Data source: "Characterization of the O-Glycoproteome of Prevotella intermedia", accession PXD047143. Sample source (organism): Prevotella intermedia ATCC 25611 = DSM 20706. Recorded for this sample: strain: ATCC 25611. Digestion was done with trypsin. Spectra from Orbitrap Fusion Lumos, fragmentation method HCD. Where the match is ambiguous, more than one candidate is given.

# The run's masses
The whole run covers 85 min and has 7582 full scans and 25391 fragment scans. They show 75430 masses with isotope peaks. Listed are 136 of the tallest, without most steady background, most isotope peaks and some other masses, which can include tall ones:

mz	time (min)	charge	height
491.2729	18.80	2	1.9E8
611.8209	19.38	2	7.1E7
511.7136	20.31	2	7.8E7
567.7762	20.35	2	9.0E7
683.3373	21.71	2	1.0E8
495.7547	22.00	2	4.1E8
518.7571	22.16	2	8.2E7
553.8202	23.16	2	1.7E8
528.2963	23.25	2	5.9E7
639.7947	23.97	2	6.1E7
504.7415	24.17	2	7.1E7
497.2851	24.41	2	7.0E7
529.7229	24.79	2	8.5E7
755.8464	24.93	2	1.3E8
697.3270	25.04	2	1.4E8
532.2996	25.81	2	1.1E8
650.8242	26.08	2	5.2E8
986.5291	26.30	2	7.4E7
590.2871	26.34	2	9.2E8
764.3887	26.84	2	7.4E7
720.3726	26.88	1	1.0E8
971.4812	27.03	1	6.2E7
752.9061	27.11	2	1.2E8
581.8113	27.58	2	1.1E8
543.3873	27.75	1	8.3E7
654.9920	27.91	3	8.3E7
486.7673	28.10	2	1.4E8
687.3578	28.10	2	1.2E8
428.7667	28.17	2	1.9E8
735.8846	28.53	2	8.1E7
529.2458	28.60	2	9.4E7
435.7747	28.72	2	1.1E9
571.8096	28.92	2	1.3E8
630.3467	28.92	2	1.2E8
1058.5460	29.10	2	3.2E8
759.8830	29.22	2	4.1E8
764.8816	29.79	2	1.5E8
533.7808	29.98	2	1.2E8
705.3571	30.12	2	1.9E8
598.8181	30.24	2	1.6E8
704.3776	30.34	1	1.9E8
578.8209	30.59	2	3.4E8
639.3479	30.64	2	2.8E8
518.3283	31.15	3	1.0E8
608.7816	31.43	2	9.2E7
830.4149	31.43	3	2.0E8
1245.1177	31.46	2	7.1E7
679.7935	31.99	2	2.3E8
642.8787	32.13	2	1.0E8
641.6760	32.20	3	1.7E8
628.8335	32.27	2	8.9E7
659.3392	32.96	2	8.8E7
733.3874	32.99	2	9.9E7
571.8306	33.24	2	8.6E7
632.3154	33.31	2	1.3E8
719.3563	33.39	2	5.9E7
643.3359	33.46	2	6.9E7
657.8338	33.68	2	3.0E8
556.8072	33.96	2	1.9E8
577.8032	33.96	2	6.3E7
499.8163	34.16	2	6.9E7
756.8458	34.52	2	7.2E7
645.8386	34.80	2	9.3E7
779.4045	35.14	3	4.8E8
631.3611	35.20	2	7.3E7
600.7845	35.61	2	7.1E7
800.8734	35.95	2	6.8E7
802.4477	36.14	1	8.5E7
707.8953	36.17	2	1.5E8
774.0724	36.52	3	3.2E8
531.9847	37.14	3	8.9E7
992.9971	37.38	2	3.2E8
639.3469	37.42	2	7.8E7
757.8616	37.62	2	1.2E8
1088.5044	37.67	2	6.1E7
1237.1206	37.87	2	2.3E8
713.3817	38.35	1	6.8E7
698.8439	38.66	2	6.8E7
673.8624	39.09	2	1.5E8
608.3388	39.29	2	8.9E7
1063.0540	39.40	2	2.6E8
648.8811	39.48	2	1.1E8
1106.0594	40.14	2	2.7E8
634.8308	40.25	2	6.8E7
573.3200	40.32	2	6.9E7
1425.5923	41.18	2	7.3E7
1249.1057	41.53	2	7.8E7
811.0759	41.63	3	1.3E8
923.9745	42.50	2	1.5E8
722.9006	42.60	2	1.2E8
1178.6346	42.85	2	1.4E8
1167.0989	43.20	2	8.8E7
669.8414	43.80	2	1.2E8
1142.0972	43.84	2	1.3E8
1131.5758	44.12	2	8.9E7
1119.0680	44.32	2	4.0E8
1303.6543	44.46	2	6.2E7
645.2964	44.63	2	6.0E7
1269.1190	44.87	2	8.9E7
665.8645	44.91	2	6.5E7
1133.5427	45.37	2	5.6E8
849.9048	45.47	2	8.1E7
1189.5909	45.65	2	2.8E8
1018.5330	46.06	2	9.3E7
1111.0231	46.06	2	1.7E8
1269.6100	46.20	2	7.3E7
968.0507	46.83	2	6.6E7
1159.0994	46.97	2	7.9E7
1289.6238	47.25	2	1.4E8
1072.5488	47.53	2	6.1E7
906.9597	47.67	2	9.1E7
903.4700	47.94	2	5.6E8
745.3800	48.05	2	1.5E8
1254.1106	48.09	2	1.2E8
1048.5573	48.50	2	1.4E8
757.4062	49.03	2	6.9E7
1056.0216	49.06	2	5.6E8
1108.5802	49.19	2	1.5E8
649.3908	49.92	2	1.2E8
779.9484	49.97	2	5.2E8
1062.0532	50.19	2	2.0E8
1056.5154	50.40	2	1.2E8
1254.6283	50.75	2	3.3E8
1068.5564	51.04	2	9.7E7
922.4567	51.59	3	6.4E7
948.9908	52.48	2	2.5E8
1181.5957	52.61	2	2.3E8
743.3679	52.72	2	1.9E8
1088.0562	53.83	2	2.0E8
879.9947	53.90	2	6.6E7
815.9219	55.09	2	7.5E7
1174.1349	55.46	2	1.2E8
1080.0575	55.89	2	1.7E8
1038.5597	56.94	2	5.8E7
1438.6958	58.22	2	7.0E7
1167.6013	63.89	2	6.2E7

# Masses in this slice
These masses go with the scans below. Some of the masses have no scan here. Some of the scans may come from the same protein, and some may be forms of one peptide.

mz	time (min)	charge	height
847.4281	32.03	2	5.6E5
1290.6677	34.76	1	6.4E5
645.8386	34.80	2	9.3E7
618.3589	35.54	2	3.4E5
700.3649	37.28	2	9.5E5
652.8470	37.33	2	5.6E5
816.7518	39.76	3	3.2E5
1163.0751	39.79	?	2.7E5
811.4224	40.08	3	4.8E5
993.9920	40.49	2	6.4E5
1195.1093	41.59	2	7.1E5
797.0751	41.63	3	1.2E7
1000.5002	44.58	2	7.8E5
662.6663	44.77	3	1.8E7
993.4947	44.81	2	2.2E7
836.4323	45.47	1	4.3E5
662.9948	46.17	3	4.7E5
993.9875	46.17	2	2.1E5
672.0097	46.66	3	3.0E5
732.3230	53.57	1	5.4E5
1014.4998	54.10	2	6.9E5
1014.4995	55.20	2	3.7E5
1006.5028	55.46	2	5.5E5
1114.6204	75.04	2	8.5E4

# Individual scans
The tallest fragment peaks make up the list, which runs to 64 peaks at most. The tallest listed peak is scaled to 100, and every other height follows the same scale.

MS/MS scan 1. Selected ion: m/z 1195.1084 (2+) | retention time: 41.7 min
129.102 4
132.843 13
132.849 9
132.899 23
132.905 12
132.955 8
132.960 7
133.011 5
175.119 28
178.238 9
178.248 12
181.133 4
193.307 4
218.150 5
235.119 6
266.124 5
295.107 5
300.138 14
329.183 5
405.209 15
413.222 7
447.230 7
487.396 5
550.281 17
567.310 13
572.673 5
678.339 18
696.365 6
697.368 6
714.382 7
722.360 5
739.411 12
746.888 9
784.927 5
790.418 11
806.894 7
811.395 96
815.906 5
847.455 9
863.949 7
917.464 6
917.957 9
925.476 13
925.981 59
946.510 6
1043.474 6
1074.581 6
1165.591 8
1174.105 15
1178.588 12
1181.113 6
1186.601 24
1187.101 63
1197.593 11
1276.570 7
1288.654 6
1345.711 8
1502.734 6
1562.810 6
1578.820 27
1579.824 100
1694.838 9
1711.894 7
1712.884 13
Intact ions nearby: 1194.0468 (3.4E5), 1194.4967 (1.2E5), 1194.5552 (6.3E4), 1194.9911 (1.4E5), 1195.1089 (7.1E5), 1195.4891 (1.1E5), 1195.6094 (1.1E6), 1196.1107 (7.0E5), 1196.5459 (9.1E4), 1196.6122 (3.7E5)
Peptide call: (pyro)-QLSLDRDPHGNVQVSLIETER
Confidence in the match: highly likely
From: Pyrophosphate--fructose 6-phosphate 1-phosphotransferase (pfp, A0A1P8JKN4)
Annotation: {"811.395": "b7", "1187.101": "parent-17(2+) iso1", "175.119": "y1", "1578.820": "y14", "1186.601": "parent-17(2+)", "405.209": "y3", "925.476": "y16(2+)", "847.455": "y7", "806.894": "b15-17(2+)", "946.510": "y8", "696.365": "b6", "1074.581": "y9", "722.360": "b13(2+)"}

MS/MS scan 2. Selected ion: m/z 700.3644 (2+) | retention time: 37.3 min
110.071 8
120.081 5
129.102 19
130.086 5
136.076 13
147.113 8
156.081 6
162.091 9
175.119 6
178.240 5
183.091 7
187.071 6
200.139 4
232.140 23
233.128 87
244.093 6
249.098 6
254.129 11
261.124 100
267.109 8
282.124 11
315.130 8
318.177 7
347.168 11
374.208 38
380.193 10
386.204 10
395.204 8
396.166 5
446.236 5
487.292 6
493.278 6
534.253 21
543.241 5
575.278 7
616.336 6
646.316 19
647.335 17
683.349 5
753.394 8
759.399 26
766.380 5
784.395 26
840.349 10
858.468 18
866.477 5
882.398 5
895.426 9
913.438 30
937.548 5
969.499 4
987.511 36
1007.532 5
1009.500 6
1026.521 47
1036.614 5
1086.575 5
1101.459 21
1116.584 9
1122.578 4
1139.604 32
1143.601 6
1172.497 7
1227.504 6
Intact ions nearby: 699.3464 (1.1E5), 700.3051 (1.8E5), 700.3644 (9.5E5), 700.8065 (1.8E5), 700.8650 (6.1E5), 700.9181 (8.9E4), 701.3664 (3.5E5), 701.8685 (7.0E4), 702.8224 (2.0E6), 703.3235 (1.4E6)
Peptide call: (+26)-AYIIEHLSEGNK
Confidence in the match: highly likely
From: Pyrophosphate--fructose 6-phosphate 1-phosphotransferase (pfp, A0A1P8JKN4)
Annotation: {"261.124": "b2", "233.128": "a2", "1026.521": "y9", "374.208": "b3", "1139.604": "y10", "913.438": "y8", "784.395": "y7", "534.253": "y5", "129.102": "y1-18", "647.335": "y6", "136.076": "immonium Y", "380.193": "internal IEH", "895.426": "y8-18", "147.113": "y1", "753.394": "b6", "110.071": "immonium H", "267.109": "internal EH", "318.177": "y3", "1009.500": "y9-17", "616.336": "b5", "487.292": "b4", "249.098": "internal EH-18", "493.278": "internal IIEH", "187.071": "internal EG", "866.477": "b7", "130.086": "y1-17", "766.380": "y7-18", "1122.578": "y10-17"}

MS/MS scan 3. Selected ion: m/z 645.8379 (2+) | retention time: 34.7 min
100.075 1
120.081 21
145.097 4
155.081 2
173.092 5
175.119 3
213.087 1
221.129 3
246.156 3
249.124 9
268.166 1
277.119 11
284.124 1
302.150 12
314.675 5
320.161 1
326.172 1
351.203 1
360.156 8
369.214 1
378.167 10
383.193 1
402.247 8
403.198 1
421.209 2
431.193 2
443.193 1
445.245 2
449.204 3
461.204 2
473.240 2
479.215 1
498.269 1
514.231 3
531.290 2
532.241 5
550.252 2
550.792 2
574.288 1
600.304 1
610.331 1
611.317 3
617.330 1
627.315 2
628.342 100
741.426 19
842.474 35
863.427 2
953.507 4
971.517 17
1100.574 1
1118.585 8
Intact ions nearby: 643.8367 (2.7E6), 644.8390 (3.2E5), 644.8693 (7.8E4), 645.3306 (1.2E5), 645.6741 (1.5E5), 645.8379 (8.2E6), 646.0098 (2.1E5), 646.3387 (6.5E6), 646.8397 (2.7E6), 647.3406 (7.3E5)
Peptide call: ATFETLPEGVAR
Confidence in the match: almost certain
From: Pyrophosphate--fructose 6-phosphate 1-phosphotransferase (pfp, A0A1P8JKN4)
Annotation: {"628.342": "y6", "842.474": "y8", "120.081": "immonium F", "741.426": "y7", "971.517": "y9", "302.150": "b3-18", "277.119": "internal FE", "378.167": "internal TFE", "249.124": "internal TF", "360.156": "internal TFE-18", "402.247": "y4", "1118.585": "y10", "532.241": "b5-18", "314.675": "y6(2+)", "173.092": "b2", "145.097": "a2", "953.507": "y9-18", "221.129": "internal TF-28", "611.317": "y6-17", "175.119": "y1", "449.204": "b4", "246.156": "y2", "550.252": "b5", "531.290": "y5", "155.081": "b2-18", "431.193": "b4-18", "550.792": "y10-18(2+)", "421.209": "a4", "320.161": "b3", "383.193": "internal PEGV", "284.124": "internal PEG", "479.215": "internal TFET", "1100.574": "y10-18"}

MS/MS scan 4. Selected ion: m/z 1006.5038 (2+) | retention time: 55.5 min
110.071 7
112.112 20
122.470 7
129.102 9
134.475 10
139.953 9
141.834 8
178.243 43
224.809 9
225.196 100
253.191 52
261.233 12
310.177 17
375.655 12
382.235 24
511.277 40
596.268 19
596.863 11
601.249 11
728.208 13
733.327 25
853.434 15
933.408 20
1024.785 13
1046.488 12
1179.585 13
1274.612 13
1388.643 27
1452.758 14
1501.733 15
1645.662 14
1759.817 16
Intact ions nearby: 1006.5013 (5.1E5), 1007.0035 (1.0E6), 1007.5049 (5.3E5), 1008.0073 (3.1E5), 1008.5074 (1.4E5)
Peptide call: (+26)-LIEELNDLLAEHGNDYK
Confidence in the match: more likely than not
From: Pyrophosphate--fructose 6-phosphate 1-phosphotransferase (pfp, A0A1P8JKN4), if the peptide is right
Annotation: {"225.196": "a2", "253.191": "b2", "511.277": "b4", "1388.643": "y12", "733.327": "y6", "382.235": "b3", "933.408": "y8", "112.112": "a1", "596.268": "y5", "310.177": "y2", "1759.817": "y15", "853.434": "b7", "1501.733": "y13", "1274.612": "y11", "1046.488": "y9", "129.102": "y1-18", "110.071": "immonium H"}

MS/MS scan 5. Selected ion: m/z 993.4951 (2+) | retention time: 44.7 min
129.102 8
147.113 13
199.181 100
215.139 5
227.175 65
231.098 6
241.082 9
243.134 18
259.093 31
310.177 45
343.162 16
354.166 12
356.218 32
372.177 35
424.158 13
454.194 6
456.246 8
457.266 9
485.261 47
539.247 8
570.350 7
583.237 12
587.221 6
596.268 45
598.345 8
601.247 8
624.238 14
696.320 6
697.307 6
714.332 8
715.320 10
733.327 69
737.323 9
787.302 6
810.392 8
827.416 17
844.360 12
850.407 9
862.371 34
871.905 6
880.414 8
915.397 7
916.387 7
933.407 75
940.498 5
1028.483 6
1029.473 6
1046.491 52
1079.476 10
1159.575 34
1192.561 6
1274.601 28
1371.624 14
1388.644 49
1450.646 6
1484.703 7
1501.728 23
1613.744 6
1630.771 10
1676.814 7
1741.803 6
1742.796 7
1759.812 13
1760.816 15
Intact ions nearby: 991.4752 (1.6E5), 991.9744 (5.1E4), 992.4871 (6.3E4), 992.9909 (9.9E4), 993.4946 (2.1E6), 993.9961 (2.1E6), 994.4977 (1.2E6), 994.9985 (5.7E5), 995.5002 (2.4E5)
Peptide call: LIEELNDLLAEHGNDYK
Confidence in the match: almost certain
From: Pyrophosphate--fructose 6-phosphate 1-phosphotransferase (pfp, A0A1P8JKN4)
Annotation: {"199.181": "a2", "933.407": "y8", "733.327": "y6", "227.175": "b2", "1046.491": "y9", "1388.644": "y12", "485.261": "b4", "596.268": "y5", "310.177": "y2", "372.177": "internal IEE", "1159.575": "y10", "862.371": "y7", "356.218": "b3", "259.093": "internal EE", "1274.601": "y11", "1501.728": "y13", "243.134": "internal IE", "827.416": "b7", "343.162": "internal LND", "1760.816": "y15 iso1", "1371.624": "y12-17", "424.158": "internal HGND", "1759.812": "y15", "147.113": "y1", "354.166": "internal IEE-18", "844.360": "y7-18", "1630.771": "y14", "715.320": "y6-18", "457.266": "a4", "241.082": "internal EE-18", "539.247": "y4", "880.414": "y15(2+)", "810.392": "b7-17", "456.246": "internal LNDL", "598.345": "b5", "129.102": "y1-18", "1742.796": "y15-17", "1676.814": "b15", "916.387": "y8-17", "1484.703": "y13-17", "915.397": "y8-18", "570.350": "a5", "1029.473": "y9-17", "1613.744": "y14-17", "871.905": "y15-17(2+)", "1028.483": "y9-18", "231.098": "internal EE-28", "1741.803": "y15-18", "940.498": "b8", "215.139": "internal IE-28"}

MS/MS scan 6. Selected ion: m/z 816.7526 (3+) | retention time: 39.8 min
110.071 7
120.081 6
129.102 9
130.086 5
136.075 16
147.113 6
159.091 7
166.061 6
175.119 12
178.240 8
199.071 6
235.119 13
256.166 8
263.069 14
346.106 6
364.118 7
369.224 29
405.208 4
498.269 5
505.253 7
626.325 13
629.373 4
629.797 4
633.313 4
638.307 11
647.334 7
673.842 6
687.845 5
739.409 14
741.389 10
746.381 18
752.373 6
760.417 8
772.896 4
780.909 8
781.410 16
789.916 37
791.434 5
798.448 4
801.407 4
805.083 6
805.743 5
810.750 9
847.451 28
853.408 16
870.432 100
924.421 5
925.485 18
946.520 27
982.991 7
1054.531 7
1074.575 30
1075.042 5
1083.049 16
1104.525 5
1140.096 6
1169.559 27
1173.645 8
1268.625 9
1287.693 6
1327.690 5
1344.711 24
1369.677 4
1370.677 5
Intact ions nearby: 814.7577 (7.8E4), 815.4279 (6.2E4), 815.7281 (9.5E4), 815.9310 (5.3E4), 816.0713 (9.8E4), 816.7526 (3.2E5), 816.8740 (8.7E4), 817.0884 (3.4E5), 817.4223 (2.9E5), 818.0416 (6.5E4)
Against scan 1, the neutral mass is about 59.03 Da heavier. The peaks in common include scan 1's y1, y3, y7, y8, y9 and y16(2+). Moved by the same mass: that scan's b7 to 870.432.
Peptide call: (ac)-QLSLDRDPHGNVQVSLIETER
Confidence in the match: more likely than not
From: Pyrophosphate--fructose 6-phosphate 1-phosphotransferase (pfp, A0A1P8JKN4), if the peptide is right
Annotation: {"870.432": "b7", "789.916": "y14(2+)", "1074.575": "y9", "847.451": "y7", "946.520": "y8", "1344.711": "y12", "925.485": "y16(2+)", "1083.049": "y19(2+)", "853.408": "b7-17", "781.410": "y14-17(2+)", "235.119": "internal PH", "175.119": "y1", "638.307": "b11(2+)", "741.389": "y13(2+)", "810.750": "parent-18(3+)", "780.909": "y14-18(2+)", "1173.645": "y10", "256.166": "a2", "760.417": "y6", "505.253": "internal PHGNV", "110.071": "immonium H", "982.991": "y17(2+)", "647.334": "y5", "1287.693": "y11", "1327.690": "y12-17", "687.845": "b12(2+)", "629.797": "b11-17(2+)", "801.407": "b14(2+)", "633.313": "internal PHGNVQ", "405.208": "y3"}

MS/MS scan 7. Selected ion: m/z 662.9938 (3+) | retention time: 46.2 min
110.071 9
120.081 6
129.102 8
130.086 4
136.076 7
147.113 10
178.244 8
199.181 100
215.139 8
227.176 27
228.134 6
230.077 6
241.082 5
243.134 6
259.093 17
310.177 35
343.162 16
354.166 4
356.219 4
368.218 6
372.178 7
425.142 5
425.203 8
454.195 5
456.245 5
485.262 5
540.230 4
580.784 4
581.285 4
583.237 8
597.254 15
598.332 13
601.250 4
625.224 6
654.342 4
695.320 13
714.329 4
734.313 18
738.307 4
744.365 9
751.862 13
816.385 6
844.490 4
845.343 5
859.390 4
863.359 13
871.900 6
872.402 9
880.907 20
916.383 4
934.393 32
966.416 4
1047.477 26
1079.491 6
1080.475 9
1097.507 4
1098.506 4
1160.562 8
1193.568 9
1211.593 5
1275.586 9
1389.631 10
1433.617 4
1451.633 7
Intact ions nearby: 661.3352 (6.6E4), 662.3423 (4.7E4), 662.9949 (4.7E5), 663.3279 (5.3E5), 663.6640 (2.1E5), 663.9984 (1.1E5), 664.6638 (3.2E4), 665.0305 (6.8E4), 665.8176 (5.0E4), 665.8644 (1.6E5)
Relative to scan 5, the neutral mass is about 0.98 Da heavier. Shared peaks include scan 5's b2, b3, b4, y1 and y2. Shifted by that mass: scan 5's y4 to 540.230, y5 to 597.254, y6 to 734.313, y7 to 863.359, y8 to 934.393.
Peptide call: LIEELNDLLAEHGN(deam)DYK
Confidence in the match: almost certain
From: Pyrophosphate--fructose 6-phosphate 1-phosphotransferase (pfp, A0A1P8JKN4)
Annotation: {"199.181": "a2", "310.177": "y2", "934.393": "y8", "227.176": "b2", "1047.477": "y9", "880.907": "y15(2+)", "734.313": "y6", "259.093": "internal EE", "343.162": "internal LND", "597.254": "y5", "863.359": "y7", "751.862": "y13(2+)", "695.320": "y12(2+)", "147.113": "y1", "1389.631": "y12", "872.402": "y15-18(2+) iso1", "110.071": "immonium H", "1275.586": "y11", "129.102": "y1-18", "1160.562": "y10", "425.203": "y3", "215.139": "internal IE-28", "372.178": "internal IEE", "136.076": "immonium Y", "871.900": "y15-18(2+)", "230.077": "internal ND", "243.134": "internal IE", "816.385": "y14(2+)", "228.134": "internal LN", "845.343": "y7-18", "485.262": "b4", "456.245": "internal LNDL", "425.142": "internal HGN(deam)D", "241.082": "internal EE-18", "354.166": "internal IEE-18", "356.219": "b3", "581.285": "y10(2+) iso1", "130.086": "y1-17", "580.784": "y10(2+)", "540.230": "y4", "916.383": "y8-18"}

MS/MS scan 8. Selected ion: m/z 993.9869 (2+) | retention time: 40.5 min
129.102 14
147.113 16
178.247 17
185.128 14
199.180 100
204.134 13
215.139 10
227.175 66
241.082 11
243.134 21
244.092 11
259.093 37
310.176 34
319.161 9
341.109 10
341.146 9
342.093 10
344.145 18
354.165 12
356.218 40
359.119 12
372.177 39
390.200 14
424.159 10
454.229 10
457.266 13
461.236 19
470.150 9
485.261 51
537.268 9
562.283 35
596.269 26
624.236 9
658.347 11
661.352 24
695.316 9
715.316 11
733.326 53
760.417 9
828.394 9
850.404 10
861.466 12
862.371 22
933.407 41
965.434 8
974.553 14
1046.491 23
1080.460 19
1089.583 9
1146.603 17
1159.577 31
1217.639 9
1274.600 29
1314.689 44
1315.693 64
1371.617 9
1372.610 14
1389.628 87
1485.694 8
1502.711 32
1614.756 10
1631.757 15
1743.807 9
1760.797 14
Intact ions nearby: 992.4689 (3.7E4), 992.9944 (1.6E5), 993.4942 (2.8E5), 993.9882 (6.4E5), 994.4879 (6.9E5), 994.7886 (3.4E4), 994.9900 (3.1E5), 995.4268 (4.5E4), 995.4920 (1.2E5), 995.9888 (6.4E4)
Same neutral mass as scan 7, in a different charge state, but 6 min earlier. A modification may sit on another residue here, which would move the fragments between the two sites. The peaks in common include scan 7's b2, b3, b4, y1, y2, y12 and y12(2+).
Peptide call: LIEELN(deam)DLLAEHGNDYK
Confidence in the match: almost certain
From: Pyrophosphate--fructose 6-phosphate 1-phosphotransferase (pfp, A0A1P8JKN4)
Annotation: {"199.180": "a2", "1389.628": "y12", "227.175": "b2", "733.326": "y6", "485.261": "b4", "933.407": "y8", "356.218": "b3", "372.177": "internal IEE", "259.093": "internal EE", "310.176": "y2", "1502.711": "y13", "1159.577": "y10", "1274.600": "y11", "596.269": "y5", "1046.491": "y9", "862.371": "y7", "243.134": "internal IE", "344.145": "internal LN(deam)D", "147.113": "y1", "1631.757": "y14", "185.128": "internal LA", "1372.610": "y12-17", "129.102": "y1-18", "1760.797": "y15", "457.266": "a4", "354.165": "internal IEE-18", "715.316": "y6-18", "241.082": "internal EE-18", "424.159": "internal HGND", "215.139": "internal IE-28", "695.316": "y12(2+)", "1371.617": "y12-18", "828.394": "b7", "1485.694": "y13-17"}

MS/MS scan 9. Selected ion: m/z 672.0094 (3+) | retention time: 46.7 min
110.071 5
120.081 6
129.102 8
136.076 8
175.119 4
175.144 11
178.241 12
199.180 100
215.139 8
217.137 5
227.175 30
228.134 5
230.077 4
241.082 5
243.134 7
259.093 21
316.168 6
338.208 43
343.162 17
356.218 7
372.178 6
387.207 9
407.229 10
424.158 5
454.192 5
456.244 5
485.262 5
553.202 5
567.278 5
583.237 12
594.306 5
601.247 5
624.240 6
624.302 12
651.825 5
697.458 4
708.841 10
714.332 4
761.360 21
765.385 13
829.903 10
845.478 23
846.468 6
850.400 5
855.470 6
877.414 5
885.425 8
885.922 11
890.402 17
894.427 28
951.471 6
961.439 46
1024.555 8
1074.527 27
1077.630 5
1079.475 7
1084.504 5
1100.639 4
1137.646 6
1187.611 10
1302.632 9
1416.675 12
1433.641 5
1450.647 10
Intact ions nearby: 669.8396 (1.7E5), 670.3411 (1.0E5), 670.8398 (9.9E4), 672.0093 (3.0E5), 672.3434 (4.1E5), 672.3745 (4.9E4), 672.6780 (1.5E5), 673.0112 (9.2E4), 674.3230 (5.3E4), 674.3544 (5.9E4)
Peptide call: not identified

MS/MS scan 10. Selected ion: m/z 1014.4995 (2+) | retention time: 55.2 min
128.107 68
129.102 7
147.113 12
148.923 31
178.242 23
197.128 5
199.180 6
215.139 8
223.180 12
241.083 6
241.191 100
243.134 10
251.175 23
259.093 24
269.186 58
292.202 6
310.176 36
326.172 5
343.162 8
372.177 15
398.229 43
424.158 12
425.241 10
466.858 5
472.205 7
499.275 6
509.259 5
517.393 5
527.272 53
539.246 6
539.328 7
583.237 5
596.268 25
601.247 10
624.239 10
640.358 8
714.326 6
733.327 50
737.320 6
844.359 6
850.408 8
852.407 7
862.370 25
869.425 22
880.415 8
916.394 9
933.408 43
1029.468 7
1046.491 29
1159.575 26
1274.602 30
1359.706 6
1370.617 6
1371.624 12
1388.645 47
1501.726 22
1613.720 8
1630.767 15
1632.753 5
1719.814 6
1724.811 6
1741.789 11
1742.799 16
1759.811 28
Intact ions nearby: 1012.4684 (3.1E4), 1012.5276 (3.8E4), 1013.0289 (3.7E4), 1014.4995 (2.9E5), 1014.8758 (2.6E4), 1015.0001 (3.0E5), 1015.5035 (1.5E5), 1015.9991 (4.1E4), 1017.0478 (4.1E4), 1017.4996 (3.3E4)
Relative to scan 5, this peptide measures about 42.01 Da heavier. Recurring here: scan 5's y9, y10, y11, y12, y13, y14, y15 and y15(2+). Shifted by that mass: that scan's b2 to 269.186, b3 to 398.229, b4 to 527.272, b5 to 640.358, b7 to 869.425.
Peptide call: (ac)-LIEELNDLLAEHGNDYK
Confidence in the match: more likely than not
From: Pyrophosphate--fructose 6-phosphate 1-phosphotransferase (pfp, A0A1P8JKN4), if the peptide is right
Annotation: {"241.191": "a2", "128.107": "a1", "269.186": "b2", "527.272": "b4", "733.327": "y6", "1388.645": "y12", "398.229": "b3", "933.408": "y8", "310.176": "y2", "1274.602": "y11", "1046.491": "y9", "1759.811": "y15", "1159.575": "y10", "596.268": "y5", "862.370": "y7", "259.093": "internal EE", "251.175": "b2-18", "869.425": "b7", "1501.726": "y13", "1742.799": "y15-17", "1630.767": "y14", "372.177": "internal IEE", "1371.624": "y12-17", "424.158": "internal HGND", "147.113": "y1", "1741.789": "y15-18", "243.134": "internal IE", "215.139": "internal IE-28", "343.162": "internal LND", "640.358": "b5", "880.415": "y15(2+)", "852.407": "b7-17", "472.205": "internal ELND", "1029.468": "y9-17", "129.102": "y1-18", "499.275": "a4", "539.246": "y4", "844.359": "y7-18", "241.083": "internal EE-18", "509.259": "b4-18"}

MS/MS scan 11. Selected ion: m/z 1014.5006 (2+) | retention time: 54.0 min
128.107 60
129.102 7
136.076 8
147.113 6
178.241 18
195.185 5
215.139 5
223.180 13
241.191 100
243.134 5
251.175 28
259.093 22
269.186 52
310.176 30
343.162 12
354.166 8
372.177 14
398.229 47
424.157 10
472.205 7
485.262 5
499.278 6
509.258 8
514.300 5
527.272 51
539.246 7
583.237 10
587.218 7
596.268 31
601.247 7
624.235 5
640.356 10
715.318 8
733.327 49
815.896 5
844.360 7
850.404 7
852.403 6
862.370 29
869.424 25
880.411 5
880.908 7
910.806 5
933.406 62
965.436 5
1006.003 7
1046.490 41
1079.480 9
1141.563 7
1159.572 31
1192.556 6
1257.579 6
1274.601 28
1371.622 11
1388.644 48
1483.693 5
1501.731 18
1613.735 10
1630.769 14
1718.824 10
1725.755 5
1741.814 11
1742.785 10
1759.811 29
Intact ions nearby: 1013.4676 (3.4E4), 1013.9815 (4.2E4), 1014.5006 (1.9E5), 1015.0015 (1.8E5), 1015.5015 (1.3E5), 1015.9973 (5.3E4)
Against scan 5, this peptide measures about 42.01 Da heavier. Recurring here: scan 5's y9, y10, y11, y12, y13, y14, y15 and y15(2+). Shifted by that mass: that scan's b2 to 269.186, b3 to 398.229, b4 to 527.272, b5 to 640.356, b7 to 869.424.
Peptide call: (ac)-LIEELNDLLAEHGNDYK
Confidence in the match: more likely than not
From: Pyrophosphate--fructose 6-phosphate 1-phosphotransferase (pfp, A0A1P8JKN4), if the peptide is right
Annotation: {"241.191": "a2", "933.406": "y8", "128.107": "a1", "269.186": "b2", "527.272": "b4", "733.327": "y6", "1388.644": "y12", "398.229": "b3", "1046.490": "y9", "1159.572": "y10", "596.268": "y5", "310.176": "y2", "862.370": "y7", "1759.811": "y15", "251.175": "b2-18", "1274.601": "y11", "869.424": "b7", "259.093": "internal EE", "1501.731": "y13", "372.177": "internal IEE", "1630.769": "y14", "343.162": "internal LND", "1741.814": "y15-18", "1371.622": "y12-17", "424.157": "internal HGND", "640.356": "b5", "1613.735": "y14-17", "1718.824": "b15", "1742.785": "y15-17", "715.318": "y6-18", "509.258": "b4-18", "354.166": "internal IEE-18", "136.076": "immonium Y", "129.102": "y1-18", "880.908": "y15(2+) iso1", "472.205": "internal ELND", "1141.563": "y10-18", "844.360": "y7-18", "539.246": "y4", "852.403": "b7-17", "147.113": "y1", "1257.579": "y11-17", "499.278": "a4", "243.134": "internal IE", "815.896": "y14(2+)", "880.411": "y15(2+)", "485.262": "internal IEEL", "215.139": "internal IE-28"}

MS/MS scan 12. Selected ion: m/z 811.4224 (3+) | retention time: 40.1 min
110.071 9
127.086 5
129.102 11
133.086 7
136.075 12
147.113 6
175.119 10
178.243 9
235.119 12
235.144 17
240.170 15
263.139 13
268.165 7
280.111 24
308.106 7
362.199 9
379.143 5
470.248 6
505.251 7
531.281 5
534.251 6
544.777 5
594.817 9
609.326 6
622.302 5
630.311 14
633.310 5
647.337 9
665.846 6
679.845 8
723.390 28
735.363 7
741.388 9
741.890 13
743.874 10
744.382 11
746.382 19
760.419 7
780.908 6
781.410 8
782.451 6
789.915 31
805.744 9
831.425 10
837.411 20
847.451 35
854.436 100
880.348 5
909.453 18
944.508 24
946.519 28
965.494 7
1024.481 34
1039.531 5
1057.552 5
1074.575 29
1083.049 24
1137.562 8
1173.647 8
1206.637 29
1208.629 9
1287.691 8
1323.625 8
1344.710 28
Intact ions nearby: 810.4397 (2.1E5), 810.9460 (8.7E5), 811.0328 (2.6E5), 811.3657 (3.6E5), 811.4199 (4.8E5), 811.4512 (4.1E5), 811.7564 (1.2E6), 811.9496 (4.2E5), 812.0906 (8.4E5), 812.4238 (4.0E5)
Relative to scan 1, the neutral mass is about 43.04 Da heavier. The peaks in common include that scan's y1, y7, y8 and y9. Shifted by that mass, divided by the ion's charge: scan 1's b7 to 854.436, b13(2+) to 743.874.
Peptide call: (+26)-QLSLDRDPHGNVQVSLIETER
Confidence in the match: highly likely
From: Pyrophosphate--fructose 6-phosphate 1-phosphotransferase (pfp, A0A1P8JKN4)
Annotation: {"854.436": "b7", "847.451": "y7", "789.915": "y14(2+)", "1074.575": "y9", "946.519": "y8", "1344.710": "y12", "1083.049": "y19(2+)", "837.411": "b7-17", "240.170": "a2", "630.311": "b11(2+)", "741.890": "y13(2+) iso1", "235.119": "internal PH", "744.382": "b13(2+) iso1", "743.874": "b13(2+)", "175.119": "y1", "805.744": "parent-17(3+)", "110.071": "immonium H", "741.388": "y13(2+)", "647.337": "y5", "1287.691": "y11", "781.410": "y14-18(2+) iso1", "679.845": "b12(2+)", "1173.647": "y10", "735.363": "b13-17(2+)", "268.165": "b2", "505.251": "internal PHGNV", "760.419": "y6", "780.908": "y14-18(2+)", "534.251": "y4", "544.777": "b9(2+)", "1039.531": "y18(2+)", "1057.552": "y9-17", "127.086": "a1", "633.310": "internal PHGNVQ"}

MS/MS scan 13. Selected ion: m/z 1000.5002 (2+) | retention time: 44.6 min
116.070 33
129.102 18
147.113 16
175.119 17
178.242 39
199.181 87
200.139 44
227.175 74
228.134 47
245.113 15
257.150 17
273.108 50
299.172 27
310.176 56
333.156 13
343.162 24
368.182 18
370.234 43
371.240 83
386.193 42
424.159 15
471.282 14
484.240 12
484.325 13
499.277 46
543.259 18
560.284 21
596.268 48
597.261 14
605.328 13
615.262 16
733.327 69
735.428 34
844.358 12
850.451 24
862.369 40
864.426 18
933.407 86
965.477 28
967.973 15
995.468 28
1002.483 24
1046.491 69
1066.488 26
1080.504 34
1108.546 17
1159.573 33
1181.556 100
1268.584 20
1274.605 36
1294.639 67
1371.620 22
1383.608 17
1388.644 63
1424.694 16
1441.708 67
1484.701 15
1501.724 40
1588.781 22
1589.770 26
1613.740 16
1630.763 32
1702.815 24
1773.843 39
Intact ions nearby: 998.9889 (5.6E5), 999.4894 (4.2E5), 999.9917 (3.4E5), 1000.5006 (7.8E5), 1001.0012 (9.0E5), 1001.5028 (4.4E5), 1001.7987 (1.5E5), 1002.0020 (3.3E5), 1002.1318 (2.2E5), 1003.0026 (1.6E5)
Compared with scan 5, this peptide measures about 14.01 Da heavier. The peaks in common include scan 5's y7, y8, y9, y10, y11, y12, y13 and y14. Moved by the same mass: that scan's b3 to 370.234, b4 to 499.277, y15 to 1773.843.
Peptide call: LIE(me)ELNDLLAEHGNDYK
Confidence in the match: highly likely
From: Pyrophosphate--fructose 6-phosphate 1-phosphotransferase (pfp, A0A1P8JKN4)
Annotation: {"199.181": "a2", "933.407": "y8", "227.175": "b2", "1046.491": "y9", "733.327": "y6", "1388.644": "y12", "310.176": "y2", "273.108": "internal E(me)E", "596.268": "y5", "228.134": "internal LN", "499.277": "b4", "200.139": "internal LN-28", "370.234": "b3", "386.193": "internal IE(me)E", "1501.724": "y13", "862.369": "y7", "1773.843": "y15", "1274.605": "y11", "1159.573": "y10", "1630.763": "y14", "343.162": "internal LND", "1371.620": "y12-17", "129.102": "y1-18", "368.182": "internal IE(me)E-18", "257.150": "internal IE(me)", "147.113": "y1", "1613.740": "y14-17", "424.159": "internal HGND", "1484.701": "y13-17", "245.113": "internal E(me)E-28", "471.282": "a4", "844.358": "y7-18"}

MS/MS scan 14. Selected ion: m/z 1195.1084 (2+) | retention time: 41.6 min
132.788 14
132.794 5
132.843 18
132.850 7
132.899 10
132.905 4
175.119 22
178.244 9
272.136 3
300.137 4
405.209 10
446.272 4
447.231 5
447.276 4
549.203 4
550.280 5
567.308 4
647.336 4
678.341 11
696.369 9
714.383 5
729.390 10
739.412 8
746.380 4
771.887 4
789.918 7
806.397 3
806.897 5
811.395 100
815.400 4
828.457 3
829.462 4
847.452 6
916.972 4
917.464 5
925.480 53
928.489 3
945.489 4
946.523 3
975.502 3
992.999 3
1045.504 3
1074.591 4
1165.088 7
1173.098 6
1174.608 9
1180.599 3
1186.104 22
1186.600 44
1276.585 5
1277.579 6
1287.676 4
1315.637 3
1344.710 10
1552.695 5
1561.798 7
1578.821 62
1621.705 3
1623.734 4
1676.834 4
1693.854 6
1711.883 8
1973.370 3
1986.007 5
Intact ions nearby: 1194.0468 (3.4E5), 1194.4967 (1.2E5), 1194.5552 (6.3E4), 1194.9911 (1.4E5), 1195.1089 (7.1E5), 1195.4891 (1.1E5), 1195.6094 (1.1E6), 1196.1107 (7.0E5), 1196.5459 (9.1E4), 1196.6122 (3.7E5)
The same precursor as scan 1 and at about the same time. The peaks in common include that scan's b7, y1, y3, y7, y8, y9, y14 and y16(2+).
Peptide call: (pyro)-QLSLDRDPHGNVQVSLIETER
Confidence in the match: almost certain
From: Pyrophosphate--fructose 6-phosphate 1-phosphotransferase (pfp, A0A1P8JKN4)
Annotation: {"811.395": "b7", "1578.821": "y14", "925.480": "y16(2+)", "1186.600": "parent-17(2+)", "1186.104": "parent-18(2+)", "175.119": "y1", "405.209": "y3", "1344.710": "y12", "696.369": "b6", "789.918": "y14(2+)", "1561.798": "y14-17", "1693.854": "y15", "847.452": "y7", "806.897": "b15-17(2+)", "1676.834": "y15-17", "647.336": "y5", "1287.676": "y11", "916.972": "y16-17(2+)", "815.400": "b15(2+)", "771.887": "b14(2+)", "1074.591": "y9", "946.523": "y8", "272.136": "internal DR", "1045.504": "b9", "1315.637": "b12", "806.397": "b15-18(2+)", "992.999": "b18(2+)", "928.489": "b17(2+)"}

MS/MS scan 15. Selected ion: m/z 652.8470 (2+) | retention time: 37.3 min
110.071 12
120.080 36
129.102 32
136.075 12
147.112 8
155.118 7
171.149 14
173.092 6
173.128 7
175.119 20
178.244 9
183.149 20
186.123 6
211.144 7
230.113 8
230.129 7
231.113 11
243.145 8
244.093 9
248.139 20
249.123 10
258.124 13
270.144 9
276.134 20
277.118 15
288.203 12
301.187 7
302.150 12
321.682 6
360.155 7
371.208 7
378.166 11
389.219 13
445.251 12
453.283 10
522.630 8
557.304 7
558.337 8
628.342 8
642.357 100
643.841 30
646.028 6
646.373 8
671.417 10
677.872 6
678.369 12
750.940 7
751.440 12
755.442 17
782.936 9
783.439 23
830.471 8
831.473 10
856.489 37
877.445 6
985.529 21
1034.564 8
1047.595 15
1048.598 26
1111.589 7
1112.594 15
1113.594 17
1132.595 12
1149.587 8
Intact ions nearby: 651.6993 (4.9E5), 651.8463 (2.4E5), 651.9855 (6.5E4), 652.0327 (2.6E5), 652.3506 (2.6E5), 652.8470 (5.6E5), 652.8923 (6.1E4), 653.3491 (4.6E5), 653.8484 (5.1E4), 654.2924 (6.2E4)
Against scan 3, the neutral mass is about 14.02 Da heavier. The peaks in common include that scan's b2 and y1. Shifted by that mass, divided by the ion's charge: scan 3's y6 to 642.357, y6(2+) to 321.682, y7 to 755.442, y8 to 856.489, y9 to 985.529.
Peptide call: ATFETLPE(me)GVAR
Confidence in the match: more likely than not
From: Pyrophosphate--fructose 6-phosphate 1-phosphotransferase (pfp, A0A1P8JKN4), if the peptide is right
Annotation: {"642.357": "y6", "856.489": "y8", "120.080": "immonium F", "643.841": "parent-18(2+)", "985.529": "y9", "175.119": "y1", "755.442": "y7", "302.150": "b3-18", "1132.595": "y10", "378.166": "internal TFE", "360.155": "internal TFE-18", "173.092": "b2", "321.682": "y6(2+)"}

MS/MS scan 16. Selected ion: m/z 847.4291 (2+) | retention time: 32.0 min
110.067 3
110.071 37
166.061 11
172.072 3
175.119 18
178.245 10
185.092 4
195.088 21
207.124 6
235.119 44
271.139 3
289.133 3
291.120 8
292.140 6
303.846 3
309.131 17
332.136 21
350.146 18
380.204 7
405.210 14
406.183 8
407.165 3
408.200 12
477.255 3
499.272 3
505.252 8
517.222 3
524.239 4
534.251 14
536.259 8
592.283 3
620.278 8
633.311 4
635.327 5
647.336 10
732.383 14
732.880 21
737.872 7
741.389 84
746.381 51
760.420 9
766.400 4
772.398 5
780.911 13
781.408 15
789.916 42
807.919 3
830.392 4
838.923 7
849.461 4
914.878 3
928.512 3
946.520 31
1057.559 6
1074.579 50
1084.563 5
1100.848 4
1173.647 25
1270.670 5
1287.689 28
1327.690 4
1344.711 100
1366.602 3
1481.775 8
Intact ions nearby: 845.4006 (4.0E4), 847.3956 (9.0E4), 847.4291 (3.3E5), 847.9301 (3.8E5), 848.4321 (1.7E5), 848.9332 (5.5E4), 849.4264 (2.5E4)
Compared with scan 1, the neutral mass is about 695.36 Da lighter. Shared peaks include that scan's y1, y3, y8 and y9.
Peptide call: DPHGNVQVSLIETER
Confidence in the match: almost certain
From: Pyrophosphate--fructose 6-phosphate 1-phosphotransferase (pfp, A0A1P8JKN4)
Annotation: {"1344.711": "y12", "741.389": "y13(2+)", "1074.579": "y9", "235.119": "internal PH", "789.916": "y14(2+)", "110.071": "immonium H", "946.520": "y8", "1287.689": "y11", "1173.647": "y10", "195.088": "internal HG", "332.136": "b3-18", "732.880": "y13-17(2+)", "175.119": "y1", "350.146": "b3", "309.131": "internal HGN", "781.408": "y14-17(2+)", "534.251": "y4", "405.210": "y3", "732.383": "y13-18(2+)", "780.911": "y14-18(2+)", "408.200": "internal HGNV", "647.336": "y5", "760.420": "y6", "1481.775": "y13", "406.183": "internal PHGN", "505.252": "internal PHGNV", "620.278": "b6", "838.923": "parent-17(2+)", "292.140": "internal PHG", "1057.559": "y9-17", "207.124": "internal PH-28", "1270.670": "y11-17", "185.092": "a2", "633.311": "internal PHGNVQ", "1327.690": "y12-17", "928.512": "y8-18", "407.165": "b4", "517.222": "y4-17", "172.072": "internal GN", "271.139": "internal GNV", "592.283": "a6"}

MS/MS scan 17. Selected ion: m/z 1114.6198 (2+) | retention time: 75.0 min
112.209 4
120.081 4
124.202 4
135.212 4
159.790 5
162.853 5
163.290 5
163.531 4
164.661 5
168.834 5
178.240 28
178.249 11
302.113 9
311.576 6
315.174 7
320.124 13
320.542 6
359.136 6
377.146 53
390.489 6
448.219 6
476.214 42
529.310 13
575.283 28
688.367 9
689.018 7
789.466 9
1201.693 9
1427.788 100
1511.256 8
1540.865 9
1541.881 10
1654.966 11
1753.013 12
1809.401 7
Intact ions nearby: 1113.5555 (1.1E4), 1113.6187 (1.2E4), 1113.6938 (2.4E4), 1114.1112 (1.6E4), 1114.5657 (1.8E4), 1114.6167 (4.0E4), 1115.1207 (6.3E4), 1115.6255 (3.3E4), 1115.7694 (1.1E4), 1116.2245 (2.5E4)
Peptide call: (ac)-NYGVVLIPEGLIEFIPSIGR
Confidence in the match: about even
From: Pyrophosphate--fructose 6-phosphate 1-phosphotransferase (pfp, A0A1P8JKN4), if the peptide is right
Annotation: {"1427.788": "y13", "377.146": "b3", "476.214": "b4", "575.283": "b5", "320.124": "b2", "529.310": "y5", "1753.013": "y16", "1541.881": "y14 iso1", "302.113": "b2-18", "688.367": "b6", "789.466": "y7", "1201.693": "y11", "1540.865": "y14", "359.136": "b3-18", "448.219": "a4", "120.081": "immonium F"}

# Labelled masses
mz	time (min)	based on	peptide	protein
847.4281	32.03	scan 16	DPHGNVQVSLIETER	pfp
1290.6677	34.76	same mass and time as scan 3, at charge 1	ATFETLPEGVAR	pfp
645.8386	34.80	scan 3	ATFETLPEGVAR	pfp
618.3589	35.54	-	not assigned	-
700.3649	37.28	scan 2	(+26)-AYIIEHLSEGNK	pfp
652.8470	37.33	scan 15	ATFETLPE(me)GVAR (uncertain)	pfp, if the peptide is right
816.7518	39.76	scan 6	(ac)-QLSLDRDPHGNVQVSLIETER (uncertain)	pfp, if the peptide is right
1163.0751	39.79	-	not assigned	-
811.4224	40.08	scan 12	(+26)-QLSLDRDPHGNVQVSLIETER	pfp
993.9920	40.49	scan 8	LIEELN(deam)DLLAEHGNDYK	pfp
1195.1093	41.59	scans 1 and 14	(pyro)-QLSLDRDPHGNVQVSLIETER	pfp
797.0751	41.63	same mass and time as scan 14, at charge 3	(pyro)-QLSLDRDPHGNVQVSLIETER	pfp
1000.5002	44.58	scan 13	LIE(me)ELNDLLAEHGNDYK	pfp
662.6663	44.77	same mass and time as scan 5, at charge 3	LIEELNDLLAEHGNDYK	pfp
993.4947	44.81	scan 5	LIEELNDLLAEHGNDYK	pfp
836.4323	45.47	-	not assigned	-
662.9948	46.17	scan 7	LIEELNDLLAEHGN(deam)DYK	pfp
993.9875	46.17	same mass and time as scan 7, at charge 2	LIEELNDLLAEHGN(deam)DYK	pfp
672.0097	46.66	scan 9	not assigned	-
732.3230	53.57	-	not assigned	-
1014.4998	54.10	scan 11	(ac)-LIEELNDLLAEHGNDYK (uncertain)	pfp, if the peptide is right
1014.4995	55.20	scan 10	(ac)-LIEELNDLLAEHGNDYK (uncertain)	pfp, if the peptide is right
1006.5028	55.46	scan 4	(+26)-LIEELNDLLAEHGNDYK (uncertain)	pfp, if the peptide is right
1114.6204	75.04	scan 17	(ac)-NYGVVLIPEGLIEFIPSIGR (only a guess)	pfp, if the peptide is right

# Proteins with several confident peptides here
- Scans 1, 2, 3, 5, 7, 8, 12, 13, 14 and 16: 5 peptides of Pyrophosphate--fructose 6-phosphate 1-phosphotransferase (pfp, A0A1P8JKN4). These scans cover residues 319-335 and 344-388 of its 552 residues. Scans 4, 6, 10, 11, 15 and 17 may belong here too.